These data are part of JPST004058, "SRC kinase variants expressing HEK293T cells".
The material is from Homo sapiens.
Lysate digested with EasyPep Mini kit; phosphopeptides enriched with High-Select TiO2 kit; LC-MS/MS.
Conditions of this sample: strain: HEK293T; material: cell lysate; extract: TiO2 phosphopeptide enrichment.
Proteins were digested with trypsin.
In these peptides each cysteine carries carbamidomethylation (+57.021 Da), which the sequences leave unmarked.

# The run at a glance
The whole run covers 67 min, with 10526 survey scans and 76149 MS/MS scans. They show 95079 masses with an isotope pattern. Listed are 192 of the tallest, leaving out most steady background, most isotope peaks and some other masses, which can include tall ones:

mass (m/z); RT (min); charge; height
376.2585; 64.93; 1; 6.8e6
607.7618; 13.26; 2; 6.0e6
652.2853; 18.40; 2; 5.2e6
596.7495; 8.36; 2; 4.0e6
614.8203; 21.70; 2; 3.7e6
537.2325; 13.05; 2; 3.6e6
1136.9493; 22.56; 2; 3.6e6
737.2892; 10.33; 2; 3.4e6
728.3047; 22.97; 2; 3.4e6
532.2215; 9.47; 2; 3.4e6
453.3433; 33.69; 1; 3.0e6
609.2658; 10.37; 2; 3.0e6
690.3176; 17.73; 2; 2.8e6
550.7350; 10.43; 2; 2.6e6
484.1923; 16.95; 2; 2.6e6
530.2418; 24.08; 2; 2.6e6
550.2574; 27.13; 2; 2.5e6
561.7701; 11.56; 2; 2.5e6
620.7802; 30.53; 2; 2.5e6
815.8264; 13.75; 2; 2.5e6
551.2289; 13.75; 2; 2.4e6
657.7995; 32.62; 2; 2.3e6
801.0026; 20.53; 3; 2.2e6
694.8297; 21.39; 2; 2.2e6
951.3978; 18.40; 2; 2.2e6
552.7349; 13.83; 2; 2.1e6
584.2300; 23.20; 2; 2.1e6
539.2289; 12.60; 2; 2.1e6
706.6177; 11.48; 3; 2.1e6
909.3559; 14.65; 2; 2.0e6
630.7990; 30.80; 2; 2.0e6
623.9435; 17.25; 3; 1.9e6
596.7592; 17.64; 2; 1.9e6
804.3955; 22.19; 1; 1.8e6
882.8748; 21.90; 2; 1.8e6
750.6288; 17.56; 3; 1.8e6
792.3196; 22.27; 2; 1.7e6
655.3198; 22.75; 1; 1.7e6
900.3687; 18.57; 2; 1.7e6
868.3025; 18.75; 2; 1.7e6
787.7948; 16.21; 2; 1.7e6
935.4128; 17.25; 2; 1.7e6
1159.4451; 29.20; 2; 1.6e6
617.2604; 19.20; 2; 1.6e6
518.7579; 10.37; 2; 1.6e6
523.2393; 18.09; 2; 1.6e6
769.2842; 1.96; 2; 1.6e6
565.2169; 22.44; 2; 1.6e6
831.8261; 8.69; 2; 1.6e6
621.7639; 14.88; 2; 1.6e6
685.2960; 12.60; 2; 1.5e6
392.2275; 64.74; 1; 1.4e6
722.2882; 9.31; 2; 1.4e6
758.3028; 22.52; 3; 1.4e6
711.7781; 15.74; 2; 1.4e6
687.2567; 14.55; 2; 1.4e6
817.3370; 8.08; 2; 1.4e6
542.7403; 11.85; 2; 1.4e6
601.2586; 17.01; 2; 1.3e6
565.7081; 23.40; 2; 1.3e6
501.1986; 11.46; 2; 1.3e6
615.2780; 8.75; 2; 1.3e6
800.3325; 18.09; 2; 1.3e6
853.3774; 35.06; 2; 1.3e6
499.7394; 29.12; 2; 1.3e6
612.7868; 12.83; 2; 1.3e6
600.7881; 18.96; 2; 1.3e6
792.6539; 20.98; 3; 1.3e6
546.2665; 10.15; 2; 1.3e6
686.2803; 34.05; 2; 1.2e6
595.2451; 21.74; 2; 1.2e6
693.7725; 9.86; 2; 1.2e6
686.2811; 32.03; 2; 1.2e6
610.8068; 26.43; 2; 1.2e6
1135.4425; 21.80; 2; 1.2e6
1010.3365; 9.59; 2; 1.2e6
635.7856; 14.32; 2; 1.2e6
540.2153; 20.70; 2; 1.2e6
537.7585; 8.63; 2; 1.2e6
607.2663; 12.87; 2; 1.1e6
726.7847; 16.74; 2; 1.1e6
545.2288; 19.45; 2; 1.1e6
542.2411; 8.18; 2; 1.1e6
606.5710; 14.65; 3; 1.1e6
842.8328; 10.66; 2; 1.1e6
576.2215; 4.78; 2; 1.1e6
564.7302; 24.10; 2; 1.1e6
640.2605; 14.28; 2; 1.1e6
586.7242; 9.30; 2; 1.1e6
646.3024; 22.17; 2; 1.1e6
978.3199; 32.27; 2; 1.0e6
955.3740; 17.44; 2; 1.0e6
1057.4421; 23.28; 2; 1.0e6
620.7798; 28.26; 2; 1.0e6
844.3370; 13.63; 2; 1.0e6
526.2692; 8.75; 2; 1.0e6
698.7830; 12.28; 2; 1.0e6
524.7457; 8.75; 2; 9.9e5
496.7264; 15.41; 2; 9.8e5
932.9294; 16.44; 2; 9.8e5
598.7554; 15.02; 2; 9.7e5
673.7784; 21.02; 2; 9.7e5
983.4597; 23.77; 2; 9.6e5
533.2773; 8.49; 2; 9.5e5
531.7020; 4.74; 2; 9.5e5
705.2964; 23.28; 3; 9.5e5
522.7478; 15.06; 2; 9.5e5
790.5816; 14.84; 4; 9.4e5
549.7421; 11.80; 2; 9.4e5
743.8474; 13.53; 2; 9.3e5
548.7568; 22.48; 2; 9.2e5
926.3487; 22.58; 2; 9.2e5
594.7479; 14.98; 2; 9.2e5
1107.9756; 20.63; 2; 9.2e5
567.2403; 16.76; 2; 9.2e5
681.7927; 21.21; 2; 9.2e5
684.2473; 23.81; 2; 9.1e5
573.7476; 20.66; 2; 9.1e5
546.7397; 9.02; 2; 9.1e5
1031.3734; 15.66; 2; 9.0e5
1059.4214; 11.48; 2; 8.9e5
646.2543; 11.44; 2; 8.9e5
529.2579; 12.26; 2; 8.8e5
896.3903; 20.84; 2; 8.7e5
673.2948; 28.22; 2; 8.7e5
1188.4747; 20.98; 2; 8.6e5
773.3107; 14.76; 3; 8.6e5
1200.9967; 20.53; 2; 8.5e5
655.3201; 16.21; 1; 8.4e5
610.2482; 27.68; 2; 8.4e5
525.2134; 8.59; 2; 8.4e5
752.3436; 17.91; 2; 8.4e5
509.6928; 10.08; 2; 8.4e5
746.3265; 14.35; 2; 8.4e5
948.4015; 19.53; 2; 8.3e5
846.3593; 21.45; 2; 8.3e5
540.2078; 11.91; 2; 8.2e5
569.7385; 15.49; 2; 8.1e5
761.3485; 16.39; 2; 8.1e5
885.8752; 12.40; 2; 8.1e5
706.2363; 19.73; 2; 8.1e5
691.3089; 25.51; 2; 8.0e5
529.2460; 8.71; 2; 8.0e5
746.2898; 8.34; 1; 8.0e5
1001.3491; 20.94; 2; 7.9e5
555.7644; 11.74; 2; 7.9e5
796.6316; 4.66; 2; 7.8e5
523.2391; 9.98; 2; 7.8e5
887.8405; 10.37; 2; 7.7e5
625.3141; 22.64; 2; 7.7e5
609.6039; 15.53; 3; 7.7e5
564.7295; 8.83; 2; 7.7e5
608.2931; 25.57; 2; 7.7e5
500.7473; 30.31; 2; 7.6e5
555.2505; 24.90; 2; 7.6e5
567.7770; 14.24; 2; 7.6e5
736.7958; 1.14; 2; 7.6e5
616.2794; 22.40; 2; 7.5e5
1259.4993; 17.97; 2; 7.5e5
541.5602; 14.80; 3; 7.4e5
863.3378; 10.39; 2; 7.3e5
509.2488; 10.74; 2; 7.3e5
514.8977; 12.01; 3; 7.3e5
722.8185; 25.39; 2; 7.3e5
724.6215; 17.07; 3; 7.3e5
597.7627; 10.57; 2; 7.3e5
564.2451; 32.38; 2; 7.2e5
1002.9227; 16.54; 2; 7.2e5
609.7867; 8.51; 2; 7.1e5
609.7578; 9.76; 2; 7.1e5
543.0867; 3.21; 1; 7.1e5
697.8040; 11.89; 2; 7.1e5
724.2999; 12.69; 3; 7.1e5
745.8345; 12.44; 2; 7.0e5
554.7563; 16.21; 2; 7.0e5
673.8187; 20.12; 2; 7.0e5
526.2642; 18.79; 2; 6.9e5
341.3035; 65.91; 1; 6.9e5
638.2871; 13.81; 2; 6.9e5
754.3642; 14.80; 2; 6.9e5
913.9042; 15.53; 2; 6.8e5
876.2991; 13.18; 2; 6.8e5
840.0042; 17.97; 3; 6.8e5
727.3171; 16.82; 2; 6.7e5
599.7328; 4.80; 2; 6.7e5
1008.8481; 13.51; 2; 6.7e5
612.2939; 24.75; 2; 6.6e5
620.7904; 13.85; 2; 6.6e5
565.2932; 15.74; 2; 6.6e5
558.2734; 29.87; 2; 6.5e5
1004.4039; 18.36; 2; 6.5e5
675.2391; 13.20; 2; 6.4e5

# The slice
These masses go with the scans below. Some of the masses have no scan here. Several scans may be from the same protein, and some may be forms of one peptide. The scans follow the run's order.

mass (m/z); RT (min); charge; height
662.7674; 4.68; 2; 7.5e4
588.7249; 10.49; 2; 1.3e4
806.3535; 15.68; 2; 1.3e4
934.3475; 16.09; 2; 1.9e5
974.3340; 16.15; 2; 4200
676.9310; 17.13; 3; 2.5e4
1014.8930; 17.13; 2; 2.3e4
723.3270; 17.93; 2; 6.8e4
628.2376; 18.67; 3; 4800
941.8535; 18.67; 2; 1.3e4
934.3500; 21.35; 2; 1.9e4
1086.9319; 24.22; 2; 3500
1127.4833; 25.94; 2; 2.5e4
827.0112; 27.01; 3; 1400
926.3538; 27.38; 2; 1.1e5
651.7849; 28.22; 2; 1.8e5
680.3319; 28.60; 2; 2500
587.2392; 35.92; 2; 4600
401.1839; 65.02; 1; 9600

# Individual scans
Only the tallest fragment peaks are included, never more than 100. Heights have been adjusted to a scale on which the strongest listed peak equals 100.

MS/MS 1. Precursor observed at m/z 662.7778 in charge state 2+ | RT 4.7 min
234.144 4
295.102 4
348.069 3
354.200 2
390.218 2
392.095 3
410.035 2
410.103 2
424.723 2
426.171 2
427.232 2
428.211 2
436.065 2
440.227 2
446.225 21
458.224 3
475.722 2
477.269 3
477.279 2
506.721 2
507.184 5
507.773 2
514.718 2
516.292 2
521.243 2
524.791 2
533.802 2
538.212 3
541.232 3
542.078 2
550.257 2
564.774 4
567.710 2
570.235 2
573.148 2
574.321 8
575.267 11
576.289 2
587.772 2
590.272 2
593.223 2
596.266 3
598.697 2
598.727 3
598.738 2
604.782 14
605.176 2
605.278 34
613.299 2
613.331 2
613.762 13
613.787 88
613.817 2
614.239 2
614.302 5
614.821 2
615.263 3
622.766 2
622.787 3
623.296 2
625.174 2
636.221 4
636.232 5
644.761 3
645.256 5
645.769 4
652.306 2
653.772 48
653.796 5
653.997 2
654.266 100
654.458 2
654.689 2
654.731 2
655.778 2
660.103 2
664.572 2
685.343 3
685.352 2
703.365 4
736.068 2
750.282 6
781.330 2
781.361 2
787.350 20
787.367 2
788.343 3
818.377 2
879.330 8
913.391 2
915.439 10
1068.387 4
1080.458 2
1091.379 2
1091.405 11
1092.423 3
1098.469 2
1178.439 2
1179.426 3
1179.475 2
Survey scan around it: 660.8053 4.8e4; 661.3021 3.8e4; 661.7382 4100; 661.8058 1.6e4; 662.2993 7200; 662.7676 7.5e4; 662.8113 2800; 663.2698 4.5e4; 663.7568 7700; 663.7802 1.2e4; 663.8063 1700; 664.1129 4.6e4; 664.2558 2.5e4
Peak assignments:
- 234.144: y2
- 446.225: y4
- 575.267: y5
- 787.350: y7
- 1068.387: y10
- 598.727: y11++
- 750.282: b7
- 879.330: b8
- 1091.405: b10
- 1178.439: b11
- 428.211: y4-H2O
- 913.391: y9-H3PO4
- 1098.469: y11-H3PO4
- 1179.426: y11-NH3
- 440.227: b5-H3PO4
- 652.306: b7-H3PO4
- 1080.458: b11-H3PO4
- 613.787: precursor-H3PO4++
- 653.772: precursor-H2O++
- 654.266: precursor-NH3++
Potential peptides:
#1 KQGGS[+79.9663]PDEPDSK (confidence 99%)
Source protein: A-kinase anchor protein 8-like (AKAP8L, Q9ULX6)

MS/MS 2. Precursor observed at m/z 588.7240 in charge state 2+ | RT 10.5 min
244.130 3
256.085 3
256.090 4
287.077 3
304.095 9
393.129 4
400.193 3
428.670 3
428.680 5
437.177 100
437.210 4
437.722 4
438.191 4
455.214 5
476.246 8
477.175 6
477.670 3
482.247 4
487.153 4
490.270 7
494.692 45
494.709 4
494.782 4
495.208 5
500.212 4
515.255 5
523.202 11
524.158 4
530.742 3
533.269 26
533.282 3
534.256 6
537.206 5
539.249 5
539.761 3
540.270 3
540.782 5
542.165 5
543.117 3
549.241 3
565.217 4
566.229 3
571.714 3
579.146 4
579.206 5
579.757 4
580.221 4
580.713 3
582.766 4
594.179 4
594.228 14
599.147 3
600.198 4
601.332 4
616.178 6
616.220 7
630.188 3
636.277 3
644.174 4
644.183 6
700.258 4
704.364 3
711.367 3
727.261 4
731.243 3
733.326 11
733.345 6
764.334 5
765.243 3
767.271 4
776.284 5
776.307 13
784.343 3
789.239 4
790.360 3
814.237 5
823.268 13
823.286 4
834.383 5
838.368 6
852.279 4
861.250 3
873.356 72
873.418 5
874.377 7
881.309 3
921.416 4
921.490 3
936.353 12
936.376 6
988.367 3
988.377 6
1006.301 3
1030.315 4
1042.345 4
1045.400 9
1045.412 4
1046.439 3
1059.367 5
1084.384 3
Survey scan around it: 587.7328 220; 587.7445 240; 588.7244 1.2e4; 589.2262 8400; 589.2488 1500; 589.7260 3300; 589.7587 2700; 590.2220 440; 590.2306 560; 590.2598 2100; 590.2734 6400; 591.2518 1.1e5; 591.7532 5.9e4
Peak assignments:
- 476.246: y5
- 533.269: y6
- 776.307: y7
- 873.356: y8
- 437.177: y8++
- 988.377: y9
- 494.692: y9++
- 1045.400: y10
- 523.202: y10++
- 304.095: b3
- 644.183: b5
- 515.255: y6-H2O
- 428.670: y8-NH3++
- 542.165: internal PY[+79.9663]GSG
Potential peptides:
#1 MGDPY[+79.9663]GSGGQK (confidence 99%)
Source protein: Splicing factor, proline- and glutamine-rich (SFPQ, P23246)

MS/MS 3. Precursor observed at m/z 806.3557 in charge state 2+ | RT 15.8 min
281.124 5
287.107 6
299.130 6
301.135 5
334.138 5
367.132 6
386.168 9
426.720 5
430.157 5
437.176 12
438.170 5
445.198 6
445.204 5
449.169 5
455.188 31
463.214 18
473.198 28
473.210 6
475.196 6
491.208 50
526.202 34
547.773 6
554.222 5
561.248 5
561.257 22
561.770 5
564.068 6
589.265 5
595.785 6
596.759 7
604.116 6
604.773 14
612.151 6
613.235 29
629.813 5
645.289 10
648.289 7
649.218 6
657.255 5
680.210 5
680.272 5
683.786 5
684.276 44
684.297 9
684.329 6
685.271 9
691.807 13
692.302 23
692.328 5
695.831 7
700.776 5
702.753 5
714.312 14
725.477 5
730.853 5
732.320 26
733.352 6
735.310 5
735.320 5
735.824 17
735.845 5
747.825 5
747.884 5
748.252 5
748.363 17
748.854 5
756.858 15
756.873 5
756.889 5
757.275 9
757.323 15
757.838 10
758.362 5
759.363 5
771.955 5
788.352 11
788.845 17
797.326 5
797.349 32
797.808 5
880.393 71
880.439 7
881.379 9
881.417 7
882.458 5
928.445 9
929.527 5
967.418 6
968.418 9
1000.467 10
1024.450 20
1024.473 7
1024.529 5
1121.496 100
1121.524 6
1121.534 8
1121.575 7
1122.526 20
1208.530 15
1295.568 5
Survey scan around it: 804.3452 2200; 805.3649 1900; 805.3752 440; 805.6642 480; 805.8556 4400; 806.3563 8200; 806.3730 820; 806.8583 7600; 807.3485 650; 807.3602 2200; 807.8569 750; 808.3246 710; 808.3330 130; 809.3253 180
Peak assignments:
- 526.202: y4
- 613.235: y5
- 684.276: y6
- 880.393: y8
- 967.418: y9
- 1024.450: y10
- 1121.496: y11
- 561.257: y11++
- 1208.530: y12
- 604.773: y12++
- 1295.568: y13
- 648.289: y13++
- 691.807: y14++
- 735.320: y15++
- 491.208: b6
- 645.289: b8
- 732.320: b9
- 928.445: b11
- 299.130: b4-H2O
- 386.168: b5-H2O
- 473.198: b6-H2O
- 714.312: b9-H2O
- 463.214: a6
- 797.349: precursor-H2O++
Potential peptides:
#1 AASSSSPGSPVASS[+79.9663]PSR (confidence 50%)
#2 AASSSSPGSPVASSPS[+79.9663]R (confidence 45%)
Source protein: Golgi-specific brefeldin A-resistance guanine nucleotide exchange factor 1 (GBF1, Q92538)

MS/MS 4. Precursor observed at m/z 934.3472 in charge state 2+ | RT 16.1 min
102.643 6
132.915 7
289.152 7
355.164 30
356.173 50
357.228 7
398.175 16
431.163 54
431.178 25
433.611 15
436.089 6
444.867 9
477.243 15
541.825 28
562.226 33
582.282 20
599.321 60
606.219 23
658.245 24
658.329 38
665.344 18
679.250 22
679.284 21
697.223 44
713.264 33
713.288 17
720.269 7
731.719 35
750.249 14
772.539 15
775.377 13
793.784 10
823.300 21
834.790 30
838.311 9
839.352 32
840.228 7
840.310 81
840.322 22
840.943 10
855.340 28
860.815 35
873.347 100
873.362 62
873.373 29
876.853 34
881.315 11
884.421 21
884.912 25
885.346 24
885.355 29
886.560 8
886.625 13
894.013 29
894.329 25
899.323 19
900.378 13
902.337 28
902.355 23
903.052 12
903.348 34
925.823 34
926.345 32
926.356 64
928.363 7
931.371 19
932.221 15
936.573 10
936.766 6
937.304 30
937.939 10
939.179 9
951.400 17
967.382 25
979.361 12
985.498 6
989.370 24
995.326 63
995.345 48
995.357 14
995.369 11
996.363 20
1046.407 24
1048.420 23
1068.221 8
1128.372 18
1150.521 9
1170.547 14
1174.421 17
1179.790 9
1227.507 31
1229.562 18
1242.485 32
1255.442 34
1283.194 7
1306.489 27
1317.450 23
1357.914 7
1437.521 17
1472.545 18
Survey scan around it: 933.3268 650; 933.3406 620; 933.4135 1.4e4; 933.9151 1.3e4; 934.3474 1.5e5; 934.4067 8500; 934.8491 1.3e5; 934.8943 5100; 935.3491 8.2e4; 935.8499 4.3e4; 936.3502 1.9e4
Against scan 2, the neutral mass is about 691.25 Da heavier. The peaks in common include that scan's y8. Shifted by that mass, divided by the ion's charge: scan 2's b3 to 995.345 (b11 here), y9++ to 840.310 (y17++ here).
Peak assignments:
- 873.347: y8
- 1306.489: y12
- 1437.521: y13
- 840.310: y17++
- 431.178: b6
- 562.226: b7
- 823.300: b9
- 995.345: b11
- 855.340: y8-H2O
- 1174.421: y11-H2O
- 1242.485: y12-CH4SO
- 658.245: b8-H2O
- 885.355: precursor-H3PO4++
- 902.355: precursor-CH4SO++
- 925.823: precursor-NH3++
Potential peptides:
#1 MGGGGAMNM[+15.9949]GDPY[+79.9663]GSGGQK (confidence 65%)
#2 MGGGGAMNM[+15.9949]GDPYGS[+79.9663]GGQK (confidence 25%)
Source protein: Splicing factor, proline- and glutamine-rich (SFPQ, P23246)

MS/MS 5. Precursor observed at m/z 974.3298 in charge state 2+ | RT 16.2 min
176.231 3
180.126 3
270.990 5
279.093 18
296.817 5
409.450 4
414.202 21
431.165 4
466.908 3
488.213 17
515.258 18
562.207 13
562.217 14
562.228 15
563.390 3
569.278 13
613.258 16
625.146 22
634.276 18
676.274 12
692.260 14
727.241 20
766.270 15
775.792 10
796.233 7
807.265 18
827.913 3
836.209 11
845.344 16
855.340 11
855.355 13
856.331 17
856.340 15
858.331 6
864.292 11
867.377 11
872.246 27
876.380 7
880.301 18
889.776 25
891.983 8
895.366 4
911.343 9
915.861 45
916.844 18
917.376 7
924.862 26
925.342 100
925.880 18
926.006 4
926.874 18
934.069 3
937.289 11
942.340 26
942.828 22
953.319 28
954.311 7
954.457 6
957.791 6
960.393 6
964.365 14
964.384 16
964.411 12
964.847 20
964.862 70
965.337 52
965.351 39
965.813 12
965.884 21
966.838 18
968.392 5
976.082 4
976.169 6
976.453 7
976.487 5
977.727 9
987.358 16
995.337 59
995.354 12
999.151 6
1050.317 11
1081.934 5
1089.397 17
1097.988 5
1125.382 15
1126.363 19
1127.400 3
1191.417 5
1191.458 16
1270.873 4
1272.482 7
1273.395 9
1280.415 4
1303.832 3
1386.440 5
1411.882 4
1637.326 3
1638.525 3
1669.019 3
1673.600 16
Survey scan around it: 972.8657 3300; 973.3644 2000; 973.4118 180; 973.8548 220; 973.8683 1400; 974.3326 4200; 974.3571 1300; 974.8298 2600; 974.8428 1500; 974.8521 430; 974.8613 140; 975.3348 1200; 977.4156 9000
Peak assignments:
- 953.319: y8
- 1125.382: y10
- 1386.440: y12
- 431.165: b6
- 562.207: b7
- 880.301: b10
- 995.337: b11
- 515.258: y6-H3PO4
- 855.340: y8-H3PO4
- 1050.317: y9-H2O
- 925.342: precursor-H3PO4++
- 965.337: precursor-H2O++
- 965.813: precursor-NH3++
Potential peptides:
#1 MGGGGAMNM[+15.9949]GDPY[+79.9663]GS[+79.9663]GGQK (confidence 65%)
#2 MGGGGAM[+15.9949]NMGDPY[+79.9663]GS[+79.9663]GGQK (confidence 20%)
Source protein: Splicing factor, proline- and glutamine-rich (SFPQ, P23246)

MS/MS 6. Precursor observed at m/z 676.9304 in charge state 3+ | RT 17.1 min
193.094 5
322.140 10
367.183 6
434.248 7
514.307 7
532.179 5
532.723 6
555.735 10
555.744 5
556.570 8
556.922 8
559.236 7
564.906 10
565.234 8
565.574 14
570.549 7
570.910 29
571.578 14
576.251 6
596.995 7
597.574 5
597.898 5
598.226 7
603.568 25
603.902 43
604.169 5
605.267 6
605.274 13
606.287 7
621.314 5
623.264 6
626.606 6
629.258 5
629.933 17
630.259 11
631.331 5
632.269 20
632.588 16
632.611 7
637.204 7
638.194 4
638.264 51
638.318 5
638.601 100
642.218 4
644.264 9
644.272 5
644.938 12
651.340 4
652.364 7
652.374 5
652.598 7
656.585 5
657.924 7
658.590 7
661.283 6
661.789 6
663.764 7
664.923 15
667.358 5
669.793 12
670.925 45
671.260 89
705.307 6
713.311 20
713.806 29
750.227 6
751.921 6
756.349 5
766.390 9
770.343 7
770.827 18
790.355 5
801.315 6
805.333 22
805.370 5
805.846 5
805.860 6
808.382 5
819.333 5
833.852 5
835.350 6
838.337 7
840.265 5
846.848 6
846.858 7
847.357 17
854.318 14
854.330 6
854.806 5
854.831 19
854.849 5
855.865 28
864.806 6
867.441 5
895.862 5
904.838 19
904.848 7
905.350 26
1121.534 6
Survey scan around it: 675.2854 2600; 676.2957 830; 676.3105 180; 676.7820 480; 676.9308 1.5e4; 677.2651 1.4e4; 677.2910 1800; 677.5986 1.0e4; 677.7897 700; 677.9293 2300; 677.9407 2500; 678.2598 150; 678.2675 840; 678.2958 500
Peak assignments:
- 514.307: y5
- 766.390: y7
- 867.441: y8
- 555.744: y9++
- 605.274: y10++
- 669.793: y11++
- 713.311: y12++
- 770.827: y13++
- 854.330: y14++
- 904.848: y15++
- 603.568: y15+++
- 657.924: y16+++
- 322.140: b3
- 604.169: b5
- 864.806: b14++
- 661.283: y11-NH3++
- 805.333: y14-H3PO4++
- 855.865: y15-H3PO4++
- 193.094: a2
- 644.272: precursor-H3PO4+++
- 670.925: precursor-H2O+++
- 671.260: precursor-NH3+++
- 603.902: y15+++ isotope
- 661.789: y11-NH3++ isotope
- 713.806: y12++ isotope
Potential peptides:
#1 GYTS[+79.9663]DSEVY[+79.9663]TDHGRPGK (confidence 98%)
Source protein: Golgi-specific brefeldin A-resistance guanine nucleotide exchange factor 1 (GBF1, Q92538)

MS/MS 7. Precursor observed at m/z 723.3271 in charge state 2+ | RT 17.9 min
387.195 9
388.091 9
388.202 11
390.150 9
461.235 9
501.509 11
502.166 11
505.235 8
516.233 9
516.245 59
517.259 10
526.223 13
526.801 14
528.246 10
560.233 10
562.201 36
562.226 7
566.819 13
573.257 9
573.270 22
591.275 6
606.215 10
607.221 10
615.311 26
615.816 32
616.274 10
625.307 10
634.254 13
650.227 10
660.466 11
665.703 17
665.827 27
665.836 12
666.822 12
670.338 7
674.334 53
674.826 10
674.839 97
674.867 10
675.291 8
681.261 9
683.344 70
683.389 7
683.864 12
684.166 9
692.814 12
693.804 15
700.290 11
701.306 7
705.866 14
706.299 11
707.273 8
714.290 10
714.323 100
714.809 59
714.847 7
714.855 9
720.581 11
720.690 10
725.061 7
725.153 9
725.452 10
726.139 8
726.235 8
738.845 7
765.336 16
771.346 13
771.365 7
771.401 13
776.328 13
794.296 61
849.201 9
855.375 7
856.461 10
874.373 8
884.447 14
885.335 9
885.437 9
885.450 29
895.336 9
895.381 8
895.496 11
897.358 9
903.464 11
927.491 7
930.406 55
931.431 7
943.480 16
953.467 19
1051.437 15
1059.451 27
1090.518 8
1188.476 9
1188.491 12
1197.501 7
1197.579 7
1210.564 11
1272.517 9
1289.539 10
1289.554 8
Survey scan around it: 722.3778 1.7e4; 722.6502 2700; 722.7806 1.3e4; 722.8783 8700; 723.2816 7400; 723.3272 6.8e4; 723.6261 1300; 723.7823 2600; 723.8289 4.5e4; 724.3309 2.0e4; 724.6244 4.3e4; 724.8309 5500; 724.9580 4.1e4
Peak assignments:
- 562.201: y4
- 675.291: y5
- 776.328: y6
- 930.406: y8
- 1059.451: y9
- 1188.491: y10
- 1289.539: y11
- 387.195: b3
- 516.245: b4
- 573.257: b5
- 771.365: b7
- 884.447: b8
- 855.375: y7-H2O
- 1272.517: y11-NH3
- 953.467: b9-H2O
- 1197.501: b10-NH3
- 674.334: precursor-H3PO4++
- 714.323: precursor-H2O++
- 714.809: precursor-NH3++
- 388.091: internal SY[+79.9663]G
Potential peptides:
#1 RTEEGPTLSY[+79.9663]GR (confidence 95%)
Source protein: Matrin-3 (MATR3, P43243)

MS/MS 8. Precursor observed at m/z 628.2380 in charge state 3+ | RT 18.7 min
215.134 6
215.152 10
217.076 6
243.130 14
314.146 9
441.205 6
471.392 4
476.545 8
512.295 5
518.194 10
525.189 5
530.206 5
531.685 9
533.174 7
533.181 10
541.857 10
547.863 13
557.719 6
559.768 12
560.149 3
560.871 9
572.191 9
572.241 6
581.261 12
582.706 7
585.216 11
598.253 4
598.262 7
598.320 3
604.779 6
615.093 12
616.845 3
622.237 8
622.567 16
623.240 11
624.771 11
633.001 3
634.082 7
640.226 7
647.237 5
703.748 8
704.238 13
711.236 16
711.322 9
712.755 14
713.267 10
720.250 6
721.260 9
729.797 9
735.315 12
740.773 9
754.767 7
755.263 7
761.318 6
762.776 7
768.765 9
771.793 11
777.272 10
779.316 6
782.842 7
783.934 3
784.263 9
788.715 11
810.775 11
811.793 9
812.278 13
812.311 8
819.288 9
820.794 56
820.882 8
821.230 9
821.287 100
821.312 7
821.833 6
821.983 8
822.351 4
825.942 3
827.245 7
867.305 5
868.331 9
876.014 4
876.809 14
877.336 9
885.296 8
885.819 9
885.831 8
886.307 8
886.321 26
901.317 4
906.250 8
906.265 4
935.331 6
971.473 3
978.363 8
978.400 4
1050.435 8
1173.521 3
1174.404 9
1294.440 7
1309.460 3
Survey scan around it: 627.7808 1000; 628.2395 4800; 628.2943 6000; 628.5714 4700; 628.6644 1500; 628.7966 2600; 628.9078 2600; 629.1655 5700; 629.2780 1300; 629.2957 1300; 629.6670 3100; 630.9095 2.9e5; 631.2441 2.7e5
Peak assignments:
- 598.262: y5
- 735.315: y6
- 978.363: y7
- 525.189: y8++
- 582.706: y9++
- 647.237: y10++
- 712.755: y11++
- 777.272: y12++
- 820.794: y13++
- 885.296: y14++
- 243.130: b2
- 314.146: y3-H2O
- 703.748: y11-H2O++
- 704.238: y11-NH3++
- 768.765: y12-NH3++
- 811.793: y13-H2O++
- 812.278: y13-NH3++
- 876.809: y14-NH3++
- 441.205: b4-H2O
- 572.241: b5-H2O
- 867.305: b14-NH3++
- 622.237: precursor-H2O+++
- 622.567: precursor-NH3+++
Potential peptides:
#1 LESEMEDAY[+79.9663]HEHQAN (confidence 99%)
Source protein: Splicing factor, proline- and glutamine-rich (SFPQ, P23246)

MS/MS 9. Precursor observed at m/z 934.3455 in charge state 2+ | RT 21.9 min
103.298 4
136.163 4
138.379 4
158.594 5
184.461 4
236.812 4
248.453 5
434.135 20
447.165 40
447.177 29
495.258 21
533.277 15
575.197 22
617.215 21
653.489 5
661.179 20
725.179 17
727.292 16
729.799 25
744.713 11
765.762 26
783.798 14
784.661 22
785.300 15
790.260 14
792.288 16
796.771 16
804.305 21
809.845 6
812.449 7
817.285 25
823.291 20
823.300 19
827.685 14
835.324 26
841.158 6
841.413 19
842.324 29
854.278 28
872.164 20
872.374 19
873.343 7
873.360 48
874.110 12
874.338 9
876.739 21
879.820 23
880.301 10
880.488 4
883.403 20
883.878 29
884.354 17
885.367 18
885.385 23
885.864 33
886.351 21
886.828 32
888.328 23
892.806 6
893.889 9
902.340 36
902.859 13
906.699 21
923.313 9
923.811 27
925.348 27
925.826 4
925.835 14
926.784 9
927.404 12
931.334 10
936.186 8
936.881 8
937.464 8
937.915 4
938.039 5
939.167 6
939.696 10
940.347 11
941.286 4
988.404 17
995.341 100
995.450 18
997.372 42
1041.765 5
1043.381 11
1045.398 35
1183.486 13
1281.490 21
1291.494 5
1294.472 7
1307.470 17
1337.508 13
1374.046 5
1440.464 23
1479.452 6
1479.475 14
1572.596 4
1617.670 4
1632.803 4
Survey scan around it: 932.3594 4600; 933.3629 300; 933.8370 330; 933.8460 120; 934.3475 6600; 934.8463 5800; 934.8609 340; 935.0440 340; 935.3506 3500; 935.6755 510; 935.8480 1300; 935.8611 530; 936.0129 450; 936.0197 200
Peak assignments:
- 533.277: y6
- 873.343: y8
- 1045.398: y10
- 447.165: b6
- 823.291: b9
- 880.301: b10
- 995.341: b11
- 1479.475: b15
- 823.300: y17-H2O++
- 931.334: b11-CH4SO
- 885.367: precursor-H3PO4++
- 902.340: precursor-CH4SO++
- 925.348: precursor-H2O++
- 925.835: precursor-NH3++
- 885.864: precursor-H3PO4++ isotope
Potential peptides:
#1 M[+15.9949]GGGGAMNMGDPY[+79.9663]GSGGQK (confidence 45%)
#2 MGGGGAM[+15.9949]NMGDPY[+79.9663]GSGGQK (confidence 30%)
#3 MGGGGAMNM[+15.9949]GDPY[+79.9663]GSGGQK (confidence 10%)
Source protein: Splicing factor, proline- and glutamine-rich (SFPQ, P23246)

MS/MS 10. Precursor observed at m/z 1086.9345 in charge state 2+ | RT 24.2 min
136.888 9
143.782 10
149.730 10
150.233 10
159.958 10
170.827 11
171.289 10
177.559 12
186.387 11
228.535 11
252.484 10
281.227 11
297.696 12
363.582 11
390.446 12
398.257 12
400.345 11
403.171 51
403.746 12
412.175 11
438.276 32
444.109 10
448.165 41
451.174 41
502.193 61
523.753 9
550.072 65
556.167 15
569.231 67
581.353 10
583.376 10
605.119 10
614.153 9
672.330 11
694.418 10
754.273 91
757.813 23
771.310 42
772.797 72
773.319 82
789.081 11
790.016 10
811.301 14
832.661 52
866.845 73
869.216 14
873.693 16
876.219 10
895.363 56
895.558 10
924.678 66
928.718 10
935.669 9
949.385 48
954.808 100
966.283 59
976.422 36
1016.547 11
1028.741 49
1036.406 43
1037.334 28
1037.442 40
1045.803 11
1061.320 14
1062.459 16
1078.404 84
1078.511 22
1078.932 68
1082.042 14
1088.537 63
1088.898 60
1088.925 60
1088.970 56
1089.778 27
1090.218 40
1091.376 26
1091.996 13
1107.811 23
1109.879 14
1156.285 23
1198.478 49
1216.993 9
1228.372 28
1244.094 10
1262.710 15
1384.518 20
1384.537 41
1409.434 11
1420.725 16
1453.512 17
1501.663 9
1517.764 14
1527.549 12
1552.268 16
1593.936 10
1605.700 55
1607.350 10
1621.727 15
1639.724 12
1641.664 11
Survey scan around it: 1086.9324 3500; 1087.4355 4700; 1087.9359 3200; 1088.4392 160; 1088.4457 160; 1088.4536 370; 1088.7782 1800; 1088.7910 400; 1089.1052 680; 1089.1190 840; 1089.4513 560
Peak assignments:
- 1078.404: y12
- 1037.442: b13
Potential peptides:
#1 GSRGGSGGSYGGGGSGGGY[+79.9663]GGGSGSR at M+1 (confidence 20%)
#2 GSRGGSGGSY[+79.9663]GGGGSGGGYGGGSGSR at M+1 (confidence 10%)
#3 GSRGGSGGSYGGGGS[+79.9663]GGGYGGGSGSR at M+1 (confidence 5%)
#4 GSRGGS[+79.9663]GGSYGGGGSGGGYGGGSGSR at M+1 (confidence 5%)
Source protein: Keratin, type I cytoskeletal 9 (KRT9, P35527) (or a close relative), if the peptide is right

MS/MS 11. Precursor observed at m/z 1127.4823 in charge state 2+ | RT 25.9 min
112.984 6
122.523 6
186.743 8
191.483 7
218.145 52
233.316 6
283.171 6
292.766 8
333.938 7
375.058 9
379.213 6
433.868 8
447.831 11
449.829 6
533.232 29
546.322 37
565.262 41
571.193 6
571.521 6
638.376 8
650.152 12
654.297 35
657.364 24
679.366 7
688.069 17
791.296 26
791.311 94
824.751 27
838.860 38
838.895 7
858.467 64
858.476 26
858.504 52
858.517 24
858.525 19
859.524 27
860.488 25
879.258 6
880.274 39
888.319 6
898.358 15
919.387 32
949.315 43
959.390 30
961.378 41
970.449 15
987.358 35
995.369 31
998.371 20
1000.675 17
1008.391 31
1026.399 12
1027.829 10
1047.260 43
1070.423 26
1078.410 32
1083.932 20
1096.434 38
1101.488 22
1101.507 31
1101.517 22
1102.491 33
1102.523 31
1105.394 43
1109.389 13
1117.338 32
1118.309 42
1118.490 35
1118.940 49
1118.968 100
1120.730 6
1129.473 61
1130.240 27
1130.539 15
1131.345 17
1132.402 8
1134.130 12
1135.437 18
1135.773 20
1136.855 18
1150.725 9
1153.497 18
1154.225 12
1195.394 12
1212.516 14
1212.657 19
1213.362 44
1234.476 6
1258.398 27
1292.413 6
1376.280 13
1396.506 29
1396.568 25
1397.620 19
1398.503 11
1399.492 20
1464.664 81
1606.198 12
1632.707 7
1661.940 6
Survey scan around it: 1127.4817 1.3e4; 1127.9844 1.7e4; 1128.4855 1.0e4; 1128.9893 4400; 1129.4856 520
Peak assignments:
- 546.322: y5
- 858.467: y8
- 1101.507: y9
- 533.232: b6
- 791.311: b8
- 1396.506: b12
- 657.364: y6-NH3
- 1118.490: precursor-H2O++
- 1118.968: precursor-NH3++
Potential peptides:
#1 GSSSVDEESFQY[+79.9663]PSQQATVK (confidence 60%)
Source protein: HMG domain-containing protein 4 (HMGXB4, Q9UGU5), if the peptide is right

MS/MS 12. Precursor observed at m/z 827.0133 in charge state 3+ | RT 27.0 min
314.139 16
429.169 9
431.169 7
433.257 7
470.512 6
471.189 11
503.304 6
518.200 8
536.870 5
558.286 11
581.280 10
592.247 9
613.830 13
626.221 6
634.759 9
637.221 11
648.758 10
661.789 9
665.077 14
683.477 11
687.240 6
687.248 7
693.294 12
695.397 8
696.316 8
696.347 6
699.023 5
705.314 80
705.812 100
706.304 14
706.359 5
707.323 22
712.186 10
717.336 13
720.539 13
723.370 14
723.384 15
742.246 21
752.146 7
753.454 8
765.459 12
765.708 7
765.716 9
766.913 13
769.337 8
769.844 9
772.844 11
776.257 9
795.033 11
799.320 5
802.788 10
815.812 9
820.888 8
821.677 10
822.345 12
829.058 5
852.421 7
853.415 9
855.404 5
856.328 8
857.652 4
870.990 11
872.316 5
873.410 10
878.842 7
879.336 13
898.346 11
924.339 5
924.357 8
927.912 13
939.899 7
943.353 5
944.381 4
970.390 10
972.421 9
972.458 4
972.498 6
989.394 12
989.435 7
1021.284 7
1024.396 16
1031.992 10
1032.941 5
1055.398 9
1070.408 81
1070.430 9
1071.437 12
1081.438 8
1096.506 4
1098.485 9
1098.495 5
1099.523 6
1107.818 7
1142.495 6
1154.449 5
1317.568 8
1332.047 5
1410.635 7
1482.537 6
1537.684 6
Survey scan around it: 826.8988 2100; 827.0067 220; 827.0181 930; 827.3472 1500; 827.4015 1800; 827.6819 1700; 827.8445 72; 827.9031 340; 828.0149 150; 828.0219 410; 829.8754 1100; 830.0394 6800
Peak assignments:
- 723.384: y7
- 852.421: y8
- 1096.506: y10
- 705.314: y13++
- 1537.684: y14
- 769.337: y14++
- 742.246: b6
- 1070.408: b9
- 648.758: b11++
- 878.842: b15++
- 1024.396: b18++
- 706.359: y7-NH3
- 696.316: y13-H2O++
- 924.339: b8-H2O
- 972.421: b9-H3PO4
- 898.346: b16-H2O++
- 939.899: b17-H3PO4++
- 687.248: internal PESDEE
- 705.812: y13++ isotope
- 769.844: y14++ isotope
- 879.336: b15++ isotope
Potential peptides:
#1 S[+79.9663]RSESDLSQPESDEEGYALSGR (confidence 40%)
#2 SRS[+79.9663]ESDLSQPESDEEGYALSGR (confidence 25%)
#3 SRSES[+79.9663]DLSQPESDEEGYALSGR (confidence 20%)
Source protein: Probable E3 ubiquitin-protein ligase HERC1 (HERC1, Q15751)

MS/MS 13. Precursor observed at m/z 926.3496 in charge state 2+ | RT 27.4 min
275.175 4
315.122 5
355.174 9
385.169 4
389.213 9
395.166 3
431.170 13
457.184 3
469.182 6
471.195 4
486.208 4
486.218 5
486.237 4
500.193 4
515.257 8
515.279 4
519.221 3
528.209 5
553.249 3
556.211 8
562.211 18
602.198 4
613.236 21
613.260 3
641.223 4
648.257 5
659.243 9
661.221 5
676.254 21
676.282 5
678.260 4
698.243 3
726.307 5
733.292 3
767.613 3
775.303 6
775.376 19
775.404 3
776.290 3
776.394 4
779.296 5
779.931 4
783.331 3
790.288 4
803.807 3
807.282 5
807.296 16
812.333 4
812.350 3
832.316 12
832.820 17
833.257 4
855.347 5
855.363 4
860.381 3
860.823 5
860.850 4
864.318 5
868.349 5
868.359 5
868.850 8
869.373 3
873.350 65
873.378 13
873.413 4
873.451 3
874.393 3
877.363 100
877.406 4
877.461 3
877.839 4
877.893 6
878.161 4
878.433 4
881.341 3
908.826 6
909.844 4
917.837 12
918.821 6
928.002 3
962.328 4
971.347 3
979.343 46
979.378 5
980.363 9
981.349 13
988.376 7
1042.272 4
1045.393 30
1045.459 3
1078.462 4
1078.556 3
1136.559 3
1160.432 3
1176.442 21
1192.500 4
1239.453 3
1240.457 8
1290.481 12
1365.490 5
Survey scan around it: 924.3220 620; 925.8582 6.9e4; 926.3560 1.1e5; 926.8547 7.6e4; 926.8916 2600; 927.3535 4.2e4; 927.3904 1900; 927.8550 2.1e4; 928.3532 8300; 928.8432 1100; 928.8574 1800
Compared with scan 2, this peptide measures about 675.25 Da heavier. The peaks in common include that scan's y7, y8, y9 and y10. Moved by the same mass, divided by the ion's charge: that scan's b3 to 979.343 (b11 here), y9++ to 832.316 (y17++ here), y10++ to 860.823 (y18++ here).
Peak assignments:
- 275.175: y2
- 389.213: y4
- 556.211: y5
- 613.236: y6
- 776.290: y7
- 873.350: y8
- 988.376: y9
- 1045.393: y10
- 1176.442: y11
- 1290.481: y12
- 775.303: y15++
- 803.807: y16++
- 832.316: y17++
- 860.823: y18++
- 431.170: b6
- 562.211: b7
- 676.254: b8
- 807.296: b9
- 864.318: b10
- 979.343: b11
- 1239.453: b13
- 515.257: y6-H3PO4
- 775.376: y8-H3PO4
- 855.347: y8-H2O
- 971.347: y9-NH3
- 1078.462: y11-H3PO4
- 1192.500: y12-H3PO4
- 726.307: y15-H3PO4++
- 783.331: y17-H3PO4++
- 962.328: b11-NH3
- 1365.490: b15-H3PO4
- 648.257: a8
- 779.296: a9
- 877.363: precursor-H3PO4++
- 917.837: precursor-NH3++
- 832.820: y17++ isotope
Potential peptides:
#1 MGGGGAMNMGDPYGS[+79.9663]GGQK (confidence 99%)
Source protein: Splicing factor, proline- and glutamine-rich (SFPQ, P23246)

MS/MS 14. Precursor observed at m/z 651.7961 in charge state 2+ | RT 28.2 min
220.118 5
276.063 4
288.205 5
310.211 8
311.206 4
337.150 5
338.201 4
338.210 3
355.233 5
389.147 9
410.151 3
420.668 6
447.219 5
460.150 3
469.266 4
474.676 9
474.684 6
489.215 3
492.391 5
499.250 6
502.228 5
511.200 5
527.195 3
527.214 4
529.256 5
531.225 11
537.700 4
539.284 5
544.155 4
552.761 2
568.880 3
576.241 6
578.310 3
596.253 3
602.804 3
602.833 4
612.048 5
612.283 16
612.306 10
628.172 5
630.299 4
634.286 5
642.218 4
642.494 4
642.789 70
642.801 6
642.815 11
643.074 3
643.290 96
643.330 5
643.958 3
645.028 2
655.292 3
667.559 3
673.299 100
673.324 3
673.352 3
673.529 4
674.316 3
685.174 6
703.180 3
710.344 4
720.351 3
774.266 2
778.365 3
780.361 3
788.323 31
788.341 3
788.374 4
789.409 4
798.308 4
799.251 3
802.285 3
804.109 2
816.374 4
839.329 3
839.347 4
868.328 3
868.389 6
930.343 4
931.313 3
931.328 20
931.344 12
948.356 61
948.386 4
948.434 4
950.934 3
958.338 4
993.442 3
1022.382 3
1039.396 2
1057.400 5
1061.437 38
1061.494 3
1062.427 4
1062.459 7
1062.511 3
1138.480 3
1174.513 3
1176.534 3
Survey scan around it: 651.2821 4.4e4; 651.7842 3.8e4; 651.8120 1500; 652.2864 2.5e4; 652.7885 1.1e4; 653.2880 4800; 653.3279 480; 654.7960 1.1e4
Peak assignments:
- 489.215: y3
- 576.241: y4
- 673.299: y5
- 337.150: y5++
- 788.323: y6
- 948.356: y7
- 474.684: y7++
- 1061.437: y8
- 531.225: y8++
- 1174.513: y9
- 355.233: b3
- 630.299: b5
- 1057.400: b8
- 655.292: y5-H2O
- 930.343: y7-H2O
- 931.328: y7-NH3
- 338.210: b3-NH3
- 612.283: b5-H2O
- 1039.396: b8-H2O
- 1138.480: b9-H2O
- 602.804: precursor-H3PO4++
- 642.789: precursor-H2O++
- 643.290: precursor-NH3++
- 276.063: internal CD
- 389.147: internal ICD
- 460.150: internal CDPS
Potential peptides:
#1 QLICDPSY[+79.9663]VK (confidence 99%)
Source protein: Rab GDP dissociation inhibitor beta (GDI2, P50395)

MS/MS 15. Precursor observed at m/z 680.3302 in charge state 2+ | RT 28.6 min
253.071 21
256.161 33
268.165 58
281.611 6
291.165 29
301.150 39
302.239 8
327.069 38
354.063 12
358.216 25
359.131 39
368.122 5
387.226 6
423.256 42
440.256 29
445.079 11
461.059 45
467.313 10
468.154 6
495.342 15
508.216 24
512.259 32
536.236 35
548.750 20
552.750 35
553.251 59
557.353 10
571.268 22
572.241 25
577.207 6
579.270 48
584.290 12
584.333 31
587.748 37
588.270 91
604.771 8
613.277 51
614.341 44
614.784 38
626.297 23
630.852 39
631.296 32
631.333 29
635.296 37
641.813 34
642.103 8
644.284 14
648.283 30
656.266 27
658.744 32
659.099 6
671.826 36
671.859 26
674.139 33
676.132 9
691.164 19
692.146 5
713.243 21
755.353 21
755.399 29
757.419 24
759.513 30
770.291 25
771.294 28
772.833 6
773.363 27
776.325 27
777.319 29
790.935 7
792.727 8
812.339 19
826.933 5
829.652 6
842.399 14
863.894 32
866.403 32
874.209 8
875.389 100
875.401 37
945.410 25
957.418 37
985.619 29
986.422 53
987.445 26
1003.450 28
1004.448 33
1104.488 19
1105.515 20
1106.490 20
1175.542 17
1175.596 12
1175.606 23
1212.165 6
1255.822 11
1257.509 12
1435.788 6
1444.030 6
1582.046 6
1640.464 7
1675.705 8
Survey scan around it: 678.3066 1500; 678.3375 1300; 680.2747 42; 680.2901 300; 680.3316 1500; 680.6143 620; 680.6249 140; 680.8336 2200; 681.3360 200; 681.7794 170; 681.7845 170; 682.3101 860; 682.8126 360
Peak assignments:
- 291.165: y3
- 776.325: y6
- 875.389: y7
- 1003.450: y8
- 1104.488: y9
- 552.750: y9++
- 1175.542: y10
- 588.270: y10++
- 256.161: b3
- 584.333: b6
- 387.226: y4-NH3
- 986.422: y8-NH3
- 579.270: y10-H2O++
- 614.784: y11-H2O++
- 631.333: precursor-H3PO4++
- 671.826: precursor-NH3++
- 301.150: internal ATQ
- 1004.448: y8 isotope
Potential peptides:
#1 LAATQVEY[+79.9663]ISGK (confidence 99%)
Source protein: U6 snRNA (guanine-N(2))-methyltransferase THUMPD2 (THUMPD2, Q9BTF0)

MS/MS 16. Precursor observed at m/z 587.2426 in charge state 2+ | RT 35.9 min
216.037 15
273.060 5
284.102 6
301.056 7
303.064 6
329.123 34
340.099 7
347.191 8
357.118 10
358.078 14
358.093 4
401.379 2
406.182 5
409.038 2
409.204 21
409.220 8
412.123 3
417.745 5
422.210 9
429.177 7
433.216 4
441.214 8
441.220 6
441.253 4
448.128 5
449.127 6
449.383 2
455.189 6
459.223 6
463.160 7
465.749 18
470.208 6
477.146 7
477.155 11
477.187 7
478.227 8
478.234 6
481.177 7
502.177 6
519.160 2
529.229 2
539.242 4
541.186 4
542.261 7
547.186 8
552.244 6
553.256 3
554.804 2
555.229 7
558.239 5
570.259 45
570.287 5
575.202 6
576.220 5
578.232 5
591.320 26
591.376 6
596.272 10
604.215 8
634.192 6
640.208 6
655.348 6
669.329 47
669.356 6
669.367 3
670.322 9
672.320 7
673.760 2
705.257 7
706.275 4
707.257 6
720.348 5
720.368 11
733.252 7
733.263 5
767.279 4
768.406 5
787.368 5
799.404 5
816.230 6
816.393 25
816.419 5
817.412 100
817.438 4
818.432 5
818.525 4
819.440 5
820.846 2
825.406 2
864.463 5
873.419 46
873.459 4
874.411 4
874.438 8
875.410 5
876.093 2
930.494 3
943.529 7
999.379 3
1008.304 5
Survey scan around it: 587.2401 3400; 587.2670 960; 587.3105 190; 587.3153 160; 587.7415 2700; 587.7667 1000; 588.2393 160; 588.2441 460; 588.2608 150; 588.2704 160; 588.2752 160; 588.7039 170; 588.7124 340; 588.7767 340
Peak assignments:
- 441.214: y3
- 570.259: y4
- 669.329: y5
- 816.393: y6
- 873.419: y7
- 301.056: b2
- 358.078: b3
- 604.215: b5
- 733.263: b6
- 552.244: y4-H2O
- 273.060: a2
- 576.220: a5
- 578.232: precursor-H2O++
- 448.128: internal Y[+79.9663]GF
Potential peptides:
#1 GY[+79.9663]GFVEYMK (confidence 99%)
Source protein: Ribonucleoprotein PTB-binding 2 (RAVER2, Q9HCJ3)

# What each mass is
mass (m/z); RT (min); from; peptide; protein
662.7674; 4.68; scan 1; KQGGS[+79.9663]PDEPDSK; AKAP8L
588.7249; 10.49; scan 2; MGDPY[+79.9663]GSGGQK; SFPQ
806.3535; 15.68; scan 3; AASSSSPGSPVASS[+79.9663]PSR (site uncertain); GBF1
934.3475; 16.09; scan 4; MGGGGAMNM[+15.9949]GDPY[+79.9663]GSGGQK (site uncertain); SFPQ
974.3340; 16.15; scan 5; MGGGGAMNM[+15.9949]GDPY[+79.9663]GS[+79.9663]GGQK (site uncertain); SFPQ
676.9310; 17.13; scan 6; GYTS[+79.9663]DSEVY[+79.9663]TDHGRPGK; GBF1
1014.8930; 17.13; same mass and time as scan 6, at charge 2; GYTS[+79.9663]DSEVY[+79.9663]TDHGRPGK; GBF1
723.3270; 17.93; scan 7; RTEEGPTLSY[+79.9663]GR; MATR3
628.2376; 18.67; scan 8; LESEMEDAY[+79.9663]HEHQAN; SFPQ
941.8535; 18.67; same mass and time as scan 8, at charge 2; LESEMEDAY[+79.9663]HEHQAN; SFPQ
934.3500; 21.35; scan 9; M[+15.9949]GGGGAMNMGDPY[+79.9663]GSGGQK (site uncertain); SFPQ
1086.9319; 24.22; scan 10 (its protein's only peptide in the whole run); GSRGGSGGSYGGGGSGGGY[+79.9663]GGGSGSR at M+1 (only a guess); KRT9 (or a close relative), if the peptide is right (rests on one peptide)
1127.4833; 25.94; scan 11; GSSSVDEESFQY[+79.9663]PSQQATVK (uncertain); HMGXB4, if the peptide is right
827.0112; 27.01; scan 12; S[+79.9663]RSESDLSQPESDEEGYALSGR (site uncertain); HERC1
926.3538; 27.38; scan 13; MGGGGAMNMGDPYGS[+79.9663]GGQK; SFPQ
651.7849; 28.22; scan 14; QLICDPSY[+79.9663]VK; GDI2
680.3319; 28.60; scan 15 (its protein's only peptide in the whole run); LAATQVEY[+79.9663]ISGK; THUMPD2 (rests on one peptide)
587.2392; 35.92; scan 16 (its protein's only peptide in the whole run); GY[+79.9663]GFVEYMK; RAVER2 (rests on one peptide)
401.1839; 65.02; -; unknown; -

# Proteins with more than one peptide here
- Scans 2, 4, 5, 8, 9 and 13: 3 peptides of Splicing factor, proline- and glutamine-rich (SFPQ, P23246). These scans cover residues 519-533 and 612-630 of its 707 residues.
- Scans 3 and 6: 2 peptides of Golgi-specific brefeldin A-resistance guanine nucleotide exchange factor 1 (GBF1, Q92538). These scans cover residues 1316-1332 and 1777-1793 of its 1860 residues.